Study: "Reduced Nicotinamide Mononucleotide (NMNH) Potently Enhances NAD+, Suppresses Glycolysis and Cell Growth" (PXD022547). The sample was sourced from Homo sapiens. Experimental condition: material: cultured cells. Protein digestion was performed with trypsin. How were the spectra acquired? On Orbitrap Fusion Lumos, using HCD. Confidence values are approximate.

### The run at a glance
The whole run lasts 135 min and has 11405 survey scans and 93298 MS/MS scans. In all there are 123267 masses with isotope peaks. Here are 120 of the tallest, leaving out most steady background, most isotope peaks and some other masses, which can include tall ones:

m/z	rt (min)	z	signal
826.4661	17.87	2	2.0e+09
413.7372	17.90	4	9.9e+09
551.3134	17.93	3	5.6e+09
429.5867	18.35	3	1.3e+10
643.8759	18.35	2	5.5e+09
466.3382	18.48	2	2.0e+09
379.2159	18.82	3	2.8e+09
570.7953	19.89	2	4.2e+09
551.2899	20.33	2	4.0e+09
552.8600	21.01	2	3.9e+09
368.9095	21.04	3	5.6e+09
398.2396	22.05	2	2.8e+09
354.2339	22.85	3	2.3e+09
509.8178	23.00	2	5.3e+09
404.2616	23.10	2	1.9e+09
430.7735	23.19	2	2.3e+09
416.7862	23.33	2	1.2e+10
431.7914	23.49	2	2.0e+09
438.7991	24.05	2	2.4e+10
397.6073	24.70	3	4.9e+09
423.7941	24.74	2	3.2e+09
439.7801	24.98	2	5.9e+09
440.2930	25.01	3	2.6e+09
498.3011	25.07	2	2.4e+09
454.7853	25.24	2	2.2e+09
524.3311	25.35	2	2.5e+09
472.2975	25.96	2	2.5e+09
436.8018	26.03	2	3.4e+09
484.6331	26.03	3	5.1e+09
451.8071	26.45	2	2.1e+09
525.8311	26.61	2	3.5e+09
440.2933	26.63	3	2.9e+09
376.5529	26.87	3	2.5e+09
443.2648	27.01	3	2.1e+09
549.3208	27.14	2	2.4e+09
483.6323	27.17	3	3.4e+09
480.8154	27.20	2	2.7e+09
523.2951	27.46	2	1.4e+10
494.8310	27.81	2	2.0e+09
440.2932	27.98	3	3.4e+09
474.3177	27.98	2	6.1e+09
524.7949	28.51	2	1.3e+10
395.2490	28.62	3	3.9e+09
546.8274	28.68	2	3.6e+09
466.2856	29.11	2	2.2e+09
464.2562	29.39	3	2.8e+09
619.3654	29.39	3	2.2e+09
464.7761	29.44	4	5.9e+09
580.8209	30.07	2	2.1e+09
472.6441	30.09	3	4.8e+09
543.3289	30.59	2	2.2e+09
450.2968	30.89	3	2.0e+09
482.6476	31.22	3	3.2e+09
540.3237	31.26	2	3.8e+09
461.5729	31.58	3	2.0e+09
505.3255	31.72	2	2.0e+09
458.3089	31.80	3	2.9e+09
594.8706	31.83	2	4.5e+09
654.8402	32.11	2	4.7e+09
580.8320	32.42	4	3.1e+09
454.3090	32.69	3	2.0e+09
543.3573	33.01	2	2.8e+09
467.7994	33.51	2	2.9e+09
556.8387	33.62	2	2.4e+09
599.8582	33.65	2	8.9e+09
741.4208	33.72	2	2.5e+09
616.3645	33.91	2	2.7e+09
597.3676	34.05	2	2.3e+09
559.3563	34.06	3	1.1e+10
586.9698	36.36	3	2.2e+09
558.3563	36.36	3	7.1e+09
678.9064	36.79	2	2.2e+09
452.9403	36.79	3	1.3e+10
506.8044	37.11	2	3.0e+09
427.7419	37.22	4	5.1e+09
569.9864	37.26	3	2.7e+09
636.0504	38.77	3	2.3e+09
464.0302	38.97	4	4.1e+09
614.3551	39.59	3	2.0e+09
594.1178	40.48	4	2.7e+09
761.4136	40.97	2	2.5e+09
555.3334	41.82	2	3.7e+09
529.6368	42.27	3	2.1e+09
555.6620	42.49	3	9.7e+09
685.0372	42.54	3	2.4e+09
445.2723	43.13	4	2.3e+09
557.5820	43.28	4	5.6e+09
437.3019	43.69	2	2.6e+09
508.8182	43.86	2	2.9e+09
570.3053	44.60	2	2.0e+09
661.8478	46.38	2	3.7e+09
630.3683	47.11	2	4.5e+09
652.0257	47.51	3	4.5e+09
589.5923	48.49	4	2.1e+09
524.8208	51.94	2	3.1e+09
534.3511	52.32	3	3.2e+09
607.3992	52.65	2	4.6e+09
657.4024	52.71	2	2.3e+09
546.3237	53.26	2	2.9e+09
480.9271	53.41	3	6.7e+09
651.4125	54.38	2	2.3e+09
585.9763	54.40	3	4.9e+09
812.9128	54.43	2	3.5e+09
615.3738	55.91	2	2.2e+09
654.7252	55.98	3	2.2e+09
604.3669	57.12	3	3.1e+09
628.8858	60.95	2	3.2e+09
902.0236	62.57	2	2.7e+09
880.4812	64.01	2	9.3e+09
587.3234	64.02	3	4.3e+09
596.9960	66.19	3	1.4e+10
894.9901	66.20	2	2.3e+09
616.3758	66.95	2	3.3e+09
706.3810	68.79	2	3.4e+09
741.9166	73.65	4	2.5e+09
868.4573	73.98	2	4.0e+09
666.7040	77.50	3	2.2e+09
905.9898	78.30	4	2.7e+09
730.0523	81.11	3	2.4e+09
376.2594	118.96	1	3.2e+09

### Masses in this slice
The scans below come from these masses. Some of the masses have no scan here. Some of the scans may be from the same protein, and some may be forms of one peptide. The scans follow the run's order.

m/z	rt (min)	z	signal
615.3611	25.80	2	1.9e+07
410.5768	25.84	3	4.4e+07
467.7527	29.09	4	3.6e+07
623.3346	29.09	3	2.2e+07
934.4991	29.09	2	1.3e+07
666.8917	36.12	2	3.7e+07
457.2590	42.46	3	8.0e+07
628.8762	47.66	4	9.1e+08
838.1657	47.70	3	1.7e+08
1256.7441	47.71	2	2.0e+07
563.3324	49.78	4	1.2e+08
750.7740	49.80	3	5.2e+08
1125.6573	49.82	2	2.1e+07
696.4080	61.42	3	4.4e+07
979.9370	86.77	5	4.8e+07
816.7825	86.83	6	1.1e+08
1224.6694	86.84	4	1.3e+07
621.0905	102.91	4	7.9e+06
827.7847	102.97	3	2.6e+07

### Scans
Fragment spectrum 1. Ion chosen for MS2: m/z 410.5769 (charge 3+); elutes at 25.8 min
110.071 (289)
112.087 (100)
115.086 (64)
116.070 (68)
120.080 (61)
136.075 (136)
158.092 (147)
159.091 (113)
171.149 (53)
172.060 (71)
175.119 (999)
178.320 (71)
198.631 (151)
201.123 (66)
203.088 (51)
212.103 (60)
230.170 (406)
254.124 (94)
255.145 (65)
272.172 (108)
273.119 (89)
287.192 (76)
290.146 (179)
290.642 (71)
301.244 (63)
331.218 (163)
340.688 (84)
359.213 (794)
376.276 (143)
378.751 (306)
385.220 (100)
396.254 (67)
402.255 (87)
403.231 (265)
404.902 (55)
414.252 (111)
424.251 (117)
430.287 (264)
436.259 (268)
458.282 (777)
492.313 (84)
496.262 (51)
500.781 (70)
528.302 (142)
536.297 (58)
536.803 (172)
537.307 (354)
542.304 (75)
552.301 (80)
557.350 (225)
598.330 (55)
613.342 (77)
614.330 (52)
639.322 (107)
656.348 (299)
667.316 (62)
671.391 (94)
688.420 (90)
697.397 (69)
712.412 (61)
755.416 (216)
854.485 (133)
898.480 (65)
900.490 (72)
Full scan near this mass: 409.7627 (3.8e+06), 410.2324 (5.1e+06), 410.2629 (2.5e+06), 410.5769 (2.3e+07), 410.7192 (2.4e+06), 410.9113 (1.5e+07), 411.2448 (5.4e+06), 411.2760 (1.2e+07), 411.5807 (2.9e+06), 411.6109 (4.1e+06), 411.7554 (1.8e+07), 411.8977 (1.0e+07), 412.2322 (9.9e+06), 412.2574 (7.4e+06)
Sequences that fit:
1. [+229.1629]-EVVNRLDR (firm, 99%)
Identified fragments: 112.087 imm R-17; 158.092 y1-17; 175.119 y1; 230.170 cleaved tag; 273.119 y2-17; 290.146 y2; 331.218 a1; 359.213 b1; 385.220 y3-18; 403.231 y3; 404.902 parent-17^3; 414.252 b5^2; 430.287 a2; 436.259 y7^2; 458.282 b2; 528.302 b7^2; 542.304 y4-17; 557.350 b3; 656.348 y5-17; 671.391 b4; 755.416 y6-17; 854.485 y7-17

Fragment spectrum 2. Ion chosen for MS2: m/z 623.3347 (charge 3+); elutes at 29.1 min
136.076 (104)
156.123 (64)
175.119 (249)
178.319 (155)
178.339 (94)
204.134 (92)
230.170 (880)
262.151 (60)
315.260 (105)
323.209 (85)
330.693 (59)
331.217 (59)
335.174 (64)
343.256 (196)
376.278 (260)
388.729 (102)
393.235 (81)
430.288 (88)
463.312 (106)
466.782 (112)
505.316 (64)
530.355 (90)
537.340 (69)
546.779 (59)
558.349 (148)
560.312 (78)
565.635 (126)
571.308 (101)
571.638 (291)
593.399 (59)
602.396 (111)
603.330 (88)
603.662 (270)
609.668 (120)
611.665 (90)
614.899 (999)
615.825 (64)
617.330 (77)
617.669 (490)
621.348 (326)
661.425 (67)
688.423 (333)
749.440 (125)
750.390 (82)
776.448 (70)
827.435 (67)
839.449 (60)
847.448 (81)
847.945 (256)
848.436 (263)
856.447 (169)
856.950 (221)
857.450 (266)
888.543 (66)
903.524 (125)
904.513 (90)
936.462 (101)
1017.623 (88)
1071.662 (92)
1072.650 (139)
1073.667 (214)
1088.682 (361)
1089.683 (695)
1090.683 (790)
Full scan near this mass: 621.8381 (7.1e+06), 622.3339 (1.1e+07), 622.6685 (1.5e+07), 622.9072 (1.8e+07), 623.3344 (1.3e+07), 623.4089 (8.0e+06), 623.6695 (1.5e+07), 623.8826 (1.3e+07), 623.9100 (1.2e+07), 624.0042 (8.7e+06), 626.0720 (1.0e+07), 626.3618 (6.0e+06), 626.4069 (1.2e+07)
Sequences that fit:
1. [+229.1629]-YLDEADRDK[+229.1629]ER (firm, 99%)
Identified fragments: 136.076 imm Y; 175.119 y1; 230.170 cleaved tag; 331.217 y3^2; 388.729 y4^2; 393.235 b1; 466.782 y5^2; 546.779 b7^2; 603.330 b3-18; 615.825 y8-17^2; 617.330 parent-18^3; 617.669 parent-17^3; 621.348 b3; 661.425 y3; 750.390 b4; 776.448 y4; 847.448 b10^2; 936.462 b6

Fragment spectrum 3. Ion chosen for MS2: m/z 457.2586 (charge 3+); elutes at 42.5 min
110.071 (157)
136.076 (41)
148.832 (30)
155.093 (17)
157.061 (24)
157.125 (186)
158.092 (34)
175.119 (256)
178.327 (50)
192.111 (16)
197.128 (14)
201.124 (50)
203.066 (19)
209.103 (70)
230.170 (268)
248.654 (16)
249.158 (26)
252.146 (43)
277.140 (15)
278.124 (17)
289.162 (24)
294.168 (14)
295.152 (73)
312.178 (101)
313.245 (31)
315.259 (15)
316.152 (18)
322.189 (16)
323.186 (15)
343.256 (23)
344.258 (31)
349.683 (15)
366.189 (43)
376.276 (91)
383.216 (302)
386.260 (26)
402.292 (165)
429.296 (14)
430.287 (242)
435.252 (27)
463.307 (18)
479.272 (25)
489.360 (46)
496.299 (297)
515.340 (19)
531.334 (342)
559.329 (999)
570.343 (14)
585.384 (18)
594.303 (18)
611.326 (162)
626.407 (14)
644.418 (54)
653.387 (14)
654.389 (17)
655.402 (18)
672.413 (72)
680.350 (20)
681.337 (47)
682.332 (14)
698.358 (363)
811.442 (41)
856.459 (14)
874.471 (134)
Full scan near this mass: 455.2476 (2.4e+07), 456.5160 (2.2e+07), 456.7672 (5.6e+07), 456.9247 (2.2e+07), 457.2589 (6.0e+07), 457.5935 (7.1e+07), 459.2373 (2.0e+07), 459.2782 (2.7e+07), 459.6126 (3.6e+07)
Sequences that fit:
1. [+229.1629]-K[+72.0211]ELSDIAHR (fair, 75%)
Identified fragments: 110.071 imm H; 158.092 y1-17; 175.119 y1; 192.111 y3^2; 201.124 int(LS); 203.066 int(SD); 209.103 int(AH); 230.170 cleaved tag; 248.654 y4^2; 294.168 y2-18; 295.152 y2-17; 312.178 y2; 316.152 int(LSD); 322.189 int(IAH); 349.683 y6^2; 366.189 y3-17; 383.216 y3; 402.292 a1; 430.287 b1; 479.272 y4-17; 496.299 y4; 531.334 a2; 559.329 b2; 594.303 y5-17; 611.326 y5; 644.418 a3; 672.413 b3; 680.350 y6-18; 681.337 y6-17; 698.358 y6; 811.442 y7; 856.459 b5-18; 874.471 b5

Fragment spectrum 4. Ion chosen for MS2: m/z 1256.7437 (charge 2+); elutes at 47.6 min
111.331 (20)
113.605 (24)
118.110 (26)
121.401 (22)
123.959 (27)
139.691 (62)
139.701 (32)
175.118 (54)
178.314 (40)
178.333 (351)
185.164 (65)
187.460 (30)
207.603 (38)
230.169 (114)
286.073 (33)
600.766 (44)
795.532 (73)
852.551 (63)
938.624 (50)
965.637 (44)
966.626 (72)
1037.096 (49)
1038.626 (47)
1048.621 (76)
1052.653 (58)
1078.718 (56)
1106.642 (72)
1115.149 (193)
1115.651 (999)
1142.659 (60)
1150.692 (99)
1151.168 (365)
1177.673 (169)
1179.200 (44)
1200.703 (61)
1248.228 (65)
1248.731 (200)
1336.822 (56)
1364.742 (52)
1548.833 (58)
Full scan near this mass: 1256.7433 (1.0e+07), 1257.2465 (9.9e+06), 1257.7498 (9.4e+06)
Sequences that fit:
1. IVAPGK[+229.1629]GILAADESTGSIAK[+229.1629]R (good, 90%)
Identified fragments: 175.118 y1; 185.164 a2; 230.169 cleaved tag; 795.532 b6; 852.551 b7; 965.637 b8; 1048.621 y8; 1078.718 b9; 1106.642 y18-17^2; 1115.149 y18^2; 1150.692 y19^2; 1177.673 y9; 1248.228 parent-17^2

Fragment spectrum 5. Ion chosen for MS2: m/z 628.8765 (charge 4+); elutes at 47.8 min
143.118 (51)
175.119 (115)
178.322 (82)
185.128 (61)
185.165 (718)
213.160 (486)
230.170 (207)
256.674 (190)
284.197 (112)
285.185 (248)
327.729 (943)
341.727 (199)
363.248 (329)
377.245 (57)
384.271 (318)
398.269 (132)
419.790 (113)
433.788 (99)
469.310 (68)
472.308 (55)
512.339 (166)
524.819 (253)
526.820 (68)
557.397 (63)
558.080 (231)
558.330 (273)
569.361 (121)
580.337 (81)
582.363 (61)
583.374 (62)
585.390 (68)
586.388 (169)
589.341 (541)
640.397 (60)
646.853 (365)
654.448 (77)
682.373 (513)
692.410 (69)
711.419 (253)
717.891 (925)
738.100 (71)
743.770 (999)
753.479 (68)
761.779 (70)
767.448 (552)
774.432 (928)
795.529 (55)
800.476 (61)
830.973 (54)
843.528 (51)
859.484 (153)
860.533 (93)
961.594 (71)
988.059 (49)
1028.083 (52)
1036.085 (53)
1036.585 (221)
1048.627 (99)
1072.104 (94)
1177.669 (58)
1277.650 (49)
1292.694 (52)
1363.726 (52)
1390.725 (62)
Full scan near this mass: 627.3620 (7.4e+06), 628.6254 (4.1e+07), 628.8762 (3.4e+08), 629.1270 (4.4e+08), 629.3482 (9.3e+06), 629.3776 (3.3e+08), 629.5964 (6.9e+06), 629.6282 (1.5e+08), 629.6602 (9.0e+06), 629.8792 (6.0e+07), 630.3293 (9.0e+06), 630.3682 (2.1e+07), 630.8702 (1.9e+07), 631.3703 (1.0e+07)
Same neutral mass as scan 4, in a different charge state and at about the same time. Recurring here: that scan's b6, y1, y8 and y9.
Sequences that fit:
1. IVAPGK[+229.1629]GILAADESTGSIAK[+229.1629]R (firm, 99%)
Identified fragments: 175.119 y1; 185.128 int(LA); 185.165 a2; 213.160 b2; 230.170 cleaved tag; 284.197 b3; 398.269 b6^2; 472.308 int(GK[+229.1629]G); 512.339 int(PGK[+229.1629]); 524.819 y8^2; 558.080 y18^4; 558.330 y18^4 M+1; 569.361 int(PGK[+229.1629]G); 580.337 y9-18^2; 583.374 int(APGK[+229.1629]); 585.390 int(GK[+229.1629]GI); 586.388 y3-17; 589.341 y9^2; 646.853 y10^2; 682.373 y11^2; 692.410 y16^3; 711.419 y17^3; 717.891 y12^2; 743.770 y18^3; 767.448 y19^3; 774.432 y13^2; 795.529 b6; 800.476 y20^3; 830.973 y14^2; 843.528 y6-17; 859.484 y15^2; 961.594 y7; 1048.627 y8; 1177.669 y9; 1292.694 y10; 1363.726 y11

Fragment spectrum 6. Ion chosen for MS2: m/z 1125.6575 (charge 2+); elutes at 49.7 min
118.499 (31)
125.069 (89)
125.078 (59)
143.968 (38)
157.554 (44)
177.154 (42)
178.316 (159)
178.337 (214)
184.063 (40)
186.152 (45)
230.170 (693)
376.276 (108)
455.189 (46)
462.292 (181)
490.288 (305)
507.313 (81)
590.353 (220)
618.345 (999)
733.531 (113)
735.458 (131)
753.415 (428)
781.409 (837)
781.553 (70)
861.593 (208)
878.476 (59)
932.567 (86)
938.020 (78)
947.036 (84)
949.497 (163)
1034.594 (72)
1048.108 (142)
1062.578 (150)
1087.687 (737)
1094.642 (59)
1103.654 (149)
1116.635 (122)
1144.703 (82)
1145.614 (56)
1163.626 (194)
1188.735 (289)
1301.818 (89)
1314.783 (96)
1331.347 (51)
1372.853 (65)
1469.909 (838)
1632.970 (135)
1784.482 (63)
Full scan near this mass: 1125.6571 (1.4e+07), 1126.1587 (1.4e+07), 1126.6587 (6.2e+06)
Sequences that fit:
1. [+229.1629]-PYQYPALTPEQK[+229.1629]K[+229.1629] (firm, 99%)
Identified fragments: 230.170 cleaved tag; 376.276 y1; 455.189 int(YQY); 462.292 a2; 490.288 b2; 590.353 a3; 618.345 b3; 733.531 y2; 735.458 y9^2; 753.415 a4; 781.409 b4; 861.593 y3; 938.020 b12^2; 949.497 b6; 1062.578 b7; 1087.687 y5; 1145.614 b8-18; 1163.626 b8; 1188.735 y6; 1301.818 y7; 1372.853 y8; 1469.909 y9; 1632.970 y10

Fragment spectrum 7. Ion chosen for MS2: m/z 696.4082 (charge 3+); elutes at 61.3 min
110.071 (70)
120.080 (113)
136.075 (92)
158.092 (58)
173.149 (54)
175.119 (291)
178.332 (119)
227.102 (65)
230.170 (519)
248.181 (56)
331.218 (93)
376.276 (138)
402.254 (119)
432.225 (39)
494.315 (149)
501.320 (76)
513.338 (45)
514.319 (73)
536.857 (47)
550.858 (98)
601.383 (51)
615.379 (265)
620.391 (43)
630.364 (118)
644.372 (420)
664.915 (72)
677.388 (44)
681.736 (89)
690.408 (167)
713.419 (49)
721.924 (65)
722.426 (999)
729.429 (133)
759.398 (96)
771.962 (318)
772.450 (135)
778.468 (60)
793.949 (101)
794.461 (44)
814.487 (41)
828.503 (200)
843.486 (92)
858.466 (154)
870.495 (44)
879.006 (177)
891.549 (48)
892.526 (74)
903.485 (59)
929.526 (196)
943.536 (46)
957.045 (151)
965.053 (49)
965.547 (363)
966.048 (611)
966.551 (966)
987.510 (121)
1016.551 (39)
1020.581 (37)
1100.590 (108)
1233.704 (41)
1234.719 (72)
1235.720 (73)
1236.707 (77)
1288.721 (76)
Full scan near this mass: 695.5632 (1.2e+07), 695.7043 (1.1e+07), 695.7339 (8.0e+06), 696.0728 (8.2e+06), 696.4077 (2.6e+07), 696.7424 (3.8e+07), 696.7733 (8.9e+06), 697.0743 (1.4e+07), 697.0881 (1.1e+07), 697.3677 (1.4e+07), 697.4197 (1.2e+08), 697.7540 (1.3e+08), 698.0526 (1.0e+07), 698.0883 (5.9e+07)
Sequences that fit:
1. [+229.1629]-TAVEK[+229.1629]LEVDVIQER (firm, 99%)
Identified fragments: 158.092 y1-17; 175.119 y1; 230.170 cleaved tag; 331.218 b1; 402.254 b2; 494.315 b5^2; 501.320 b3; 550.858 b6^2; 615.379 b7^2; 630.364 b4; 644.372 y5; 664.915 b8^2; 690.408 parent-18^3; 713.419 b9-18^2; 722.426 b9^2; 729.429 y10^2; 759.398 y6; 771.962 b10^2; 793.949 y11^2; 828.503 b11^2; 843.486 y12^2; 858.466 y7; 870.495 y13-17^2; 879.006 y13^2; 892.526 b12^2; 957.045 b13^2; 987.510 y8; 1100.590 y9

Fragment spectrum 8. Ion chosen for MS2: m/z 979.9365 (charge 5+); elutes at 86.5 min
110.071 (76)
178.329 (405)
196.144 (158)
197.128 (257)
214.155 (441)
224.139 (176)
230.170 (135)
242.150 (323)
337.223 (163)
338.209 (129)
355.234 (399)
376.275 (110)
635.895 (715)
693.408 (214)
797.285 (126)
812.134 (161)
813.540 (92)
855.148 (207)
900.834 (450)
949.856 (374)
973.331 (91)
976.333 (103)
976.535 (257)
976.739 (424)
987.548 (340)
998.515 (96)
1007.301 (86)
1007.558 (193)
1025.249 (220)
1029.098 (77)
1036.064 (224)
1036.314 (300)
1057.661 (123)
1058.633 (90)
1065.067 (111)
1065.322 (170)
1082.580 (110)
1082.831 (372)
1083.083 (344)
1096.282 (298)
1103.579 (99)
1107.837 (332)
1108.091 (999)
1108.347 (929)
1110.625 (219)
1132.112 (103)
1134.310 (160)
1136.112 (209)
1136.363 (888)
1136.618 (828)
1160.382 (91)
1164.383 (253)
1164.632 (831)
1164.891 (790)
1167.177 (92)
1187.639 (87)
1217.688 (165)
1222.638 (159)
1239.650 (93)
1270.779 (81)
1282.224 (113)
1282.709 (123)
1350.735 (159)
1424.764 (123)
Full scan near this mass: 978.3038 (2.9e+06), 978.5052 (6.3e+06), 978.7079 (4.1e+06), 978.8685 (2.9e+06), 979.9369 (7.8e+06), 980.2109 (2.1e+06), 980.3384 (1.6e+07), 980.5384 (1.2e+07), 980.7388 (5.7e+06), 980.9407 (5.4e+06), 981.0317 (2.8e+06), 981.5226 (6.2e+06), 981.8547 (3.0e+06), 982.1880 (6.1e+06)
Sequences that fit:
1. QLLLTADDRVNPC[+57.0215]IGGVILFHETLYQK[+229.1629]ADDGRPFPQVIK[+229.1629] (good, 90%)
Identified fragments: 110.071 imm H; 214.155 a2; 224.139 b2-18; 230.170 cleaved tag; 242.150 b2; 337.223 b3-18; 338.209 b3-17; 355.234 b3; 376.275 y1; 635.895 y9^2; 693.408 y10^2; 812.134 y17^3; 813.540 y5; 855.148 y18^3; 900.834 y19^3; 949.856 y20^3; 976.333 parent-18^5; 976.535 parent-17^5; 976.739 parent-17^5 M+1; 987.548 y21^3; 1025.249 y22^3; 1029.098 y14^2; 1057.661 y7; 1096.282 y25^3; 1110.625 y15^2; 1167.177 y16^2; 1217.688 y17^2; 1222.638 b11-17; 1270.779 y9; 1282.224 y18^2; 1350.735 y19^2

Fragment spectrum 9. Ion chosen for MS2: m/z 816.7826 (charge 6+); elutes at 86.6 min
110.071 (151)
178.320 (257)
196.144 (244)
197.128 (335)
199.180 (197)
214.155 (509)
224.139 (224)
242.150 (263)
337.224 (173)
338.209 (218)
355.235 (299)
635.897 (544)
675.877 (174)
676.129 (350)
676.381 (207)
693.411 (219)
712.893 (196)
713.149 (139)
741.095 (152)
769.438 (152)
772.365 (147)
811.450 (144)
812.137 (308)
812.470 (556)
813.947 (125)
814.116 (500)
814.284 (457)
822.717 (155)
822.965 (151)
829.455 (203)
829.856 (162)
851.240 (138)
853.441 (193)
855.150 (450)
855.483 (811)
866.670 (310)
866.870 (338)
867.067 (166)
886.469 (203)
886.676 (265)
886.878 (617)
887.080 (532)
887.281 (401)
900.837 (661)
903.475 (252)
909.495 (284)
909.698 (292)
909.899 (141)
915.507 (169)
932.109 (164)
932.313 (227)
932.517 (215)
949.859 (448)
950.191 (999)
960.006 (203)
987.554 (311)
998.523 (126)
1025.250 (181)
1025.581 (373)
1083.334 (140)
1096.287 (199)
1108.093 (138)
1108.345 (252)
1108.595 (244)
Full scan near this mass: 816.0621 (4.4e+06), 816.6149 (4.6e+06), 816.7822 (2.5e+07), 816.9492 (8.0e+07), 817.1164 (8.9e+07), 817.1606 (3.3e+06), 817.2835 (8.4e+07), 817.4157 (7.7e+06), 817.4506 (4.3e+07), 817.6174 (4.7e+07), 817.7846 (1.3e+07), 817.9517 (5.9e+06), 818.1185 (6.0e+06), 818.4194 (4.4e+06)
Same neutral mass as scan 8, at another charge and at about the same time. Recurring here: scan 8's y10^2, y17^3, y18^3, y19^3, y20^3, y21^3, y22^3 and y25^3.
Sequences that fit:
1. QLLLTADDRVNPC[+57.0215]IGGVILFHETLYQK[+229.1629]ADDGRPFPQVIK[+229.1629] (good, 90%)
Identified fragments: 110.071 imm H; 214.155 a2; 224.139 b2-18; 242.150 b2; 337.224 b3-18; 338.209 b3-17; 355.235 b3; 635.897 y9^2; 693.411 y10^2; 812.137 y17^3; 812.470 y17^3 M+1; 813.947 parent-17^6; 814.116 parent-17^6 M+1; 814.284 parent-17^6 M+2; 853.441 b8-17; 855.150 y18^3; 855.483 y18^3 M+1; 900.837 y19^3; 903.475 b17-17^2; 949.859 y20^3; 950.191 y20^3 M+1; 960.006 b18-17^2; 987.554 y21^3; 1025.250 y22^3; 1025.581 y22^3 M+1; 1096.287 y25^3; 1108.595 b10-17

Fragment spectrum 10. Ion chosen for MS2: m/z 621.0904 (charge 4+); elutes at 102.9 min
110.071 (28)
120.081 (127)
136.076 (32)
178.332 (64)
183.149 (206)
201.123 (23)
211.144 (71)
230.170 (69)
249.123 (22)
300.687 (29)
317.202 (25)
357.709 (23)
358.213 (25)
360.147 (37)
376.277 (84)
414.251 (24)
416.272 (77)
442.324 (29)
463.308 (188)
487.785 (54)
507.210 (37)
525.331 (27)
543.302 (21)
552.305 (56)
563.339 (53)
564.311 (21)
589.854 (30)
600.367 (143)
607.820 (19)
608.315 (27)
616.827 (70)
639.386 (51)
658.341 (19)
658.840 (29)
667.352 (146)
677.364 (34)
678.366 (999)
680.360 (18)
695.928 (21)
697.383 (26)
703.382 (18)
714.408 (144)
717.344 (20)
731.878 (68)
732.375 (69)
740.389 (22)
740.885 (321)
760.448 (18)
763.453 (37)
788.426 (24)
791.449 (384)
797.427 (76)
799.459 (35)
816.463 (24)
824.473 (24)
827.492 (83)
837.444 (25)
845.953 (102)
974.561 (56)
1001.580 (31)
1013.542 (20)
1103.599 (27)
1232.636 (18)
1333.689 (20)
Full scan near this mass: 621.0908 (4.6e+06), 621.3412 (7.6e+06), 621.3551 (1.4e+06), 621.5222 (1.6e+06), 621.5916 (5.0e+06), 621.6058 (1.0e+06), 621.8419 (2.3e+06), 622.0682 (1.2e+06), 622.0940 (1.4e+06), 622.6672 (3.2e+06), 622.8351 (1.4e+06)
Sequences that fit:
1. [+229.1629]-SVFDIPIFTEEFLNHSK[+229.1629] (firm, 99%)
Identified fragments: 110.071 imm H; 120.081 imm F; 183.149 int(IP-28); 211.144 int(IP); 230.170 cleaved tag; 249.123 int(FT); 300.687 y3^2; 317.202 b1; 357.709 y4^2; 358.213 int(PIF); 376.277 y1; 414.251 y5^2; 416.272 b2; 463.308 y2; 487.785 y6^2; 507.210 int(FTEE); 543.302 y7-18^2; 552.305 y7^2; 563.339 b3; 564.311 y12^3; 600.367 y3; 607.820 y8-18^2; 608.315 y8-17^2; 616.827 y8^2; 658.341 y9-18^2; 658.840 y9-17^2; 667.352 y9^2; 678.366 b4; 697.383 y4-17; 714.408 y4; 717.344 int(PIFTEE); 731.878 y10-18^2; 732.375 y10-17^2; 740.885 y10^2; 763.453 a5; 788.426 y11-18^2; 791.449 b5; 797.427 y11^2; 827.492 y5; 837.444 y12-17^2; 845.953 y12^2; 974.561 y6; 1001.580 b7; 1103.599 y7; 1232.636 y8; 1333.689 y9

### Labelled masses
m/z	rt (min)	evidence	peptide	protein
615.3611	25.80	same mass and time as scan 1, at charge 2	[+229.1629]-EVVNRLDR	HMG20A
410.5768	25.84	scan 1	[+229.1629]-EVVNRLDR	HMG20A
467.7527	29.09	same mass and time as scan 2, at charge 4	[+229.1629]-YLDEADRDK[+229.1629]ER	HMG20A
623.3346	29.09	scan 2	[+229.1629]-YLDEADRDK[+229.1629]ER	HMG20A
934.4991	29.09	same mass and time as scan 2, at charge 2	[+229.1629]-YLDEADRDK[+229.1629]ER	HMG20A
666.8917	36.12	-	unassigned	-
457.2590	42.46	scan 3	[+229.1629]-K[+72.0211]ELSDIAHR (uncertain)	ALDOA, if the peptide is right
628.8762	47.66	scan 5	IVAPGK[+229.1629]GILAADESTGSIAK[+229.1629]R	ALDOA
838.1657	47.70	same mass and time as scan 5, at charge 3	IVAPGK[+229.1629]GILAADESTGSIAK[+229.1629]R	ALDOA
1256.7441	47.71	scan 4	IVAPGK[+229.1629]GILAADESTGSIAK[+229.1629]R	ALDOA
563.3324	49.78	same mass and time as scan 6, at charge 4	[+229.1629]-PYQYPALTPEQK[+229.1629]K[+229.1629]	ALDOA
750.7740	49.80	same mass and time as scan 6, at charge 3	[+229.1629]-PYQYPALTPEQK[+229.1629]K[+229.1629]	ALDOA
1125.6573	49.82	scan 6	[+229.1629]-PYQYPALTPEQK[+229.1629]K[+229.1629]	ALDOA
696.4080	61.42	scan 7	[+229.1629]-TAVEK[+229.1629]LEVDVIQER	HMG20A
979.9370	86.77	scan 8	QLLLTADDRVNPC[+57.0215]IGGVILFHETLYQK[+229.1629]ADDGRPFPQVIK[+229.1629]	ALDOA
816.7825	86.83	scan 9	QLLLTADDRVNPC[+57.0215]IGGVILFHETLYQK[+229.1629]ADDGRPFPQVIK[+229.1629]	ALDOA
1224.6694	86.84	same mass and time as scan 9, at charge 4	QLLLTADDRVNPC[+57.0215]IGGVILFHETLYQK[+229.1629]ADDGRPFPQVIK[+229.1629]	ALDOA
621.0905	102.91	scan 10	[+229.1629]-SVFDIPIFTEEFLNHSK[+229.1629]	HMG20A
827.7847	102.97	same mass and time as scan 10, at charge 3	[+229.1629]-SVFDIPIFTEEFLNHSK[+229.1629]	HMG20A

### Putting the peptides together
- Scans 1, 2, 7 and 10: 4 peptides of High mobility group protein 20A (HMG20A, Q9NP66). These scans cover residues 152-162, 214-230, 262-275 and 340-347 of its 347 residues.
- Scans 4, 5, 6, 8 and 9: 3 peptides of Fructose-bisphosphate aldolase A (ALDOA, P04075). These scans cover residues 2-14, 23-43 and 61-99 of its 364 residues. Scan 3 may belong here too.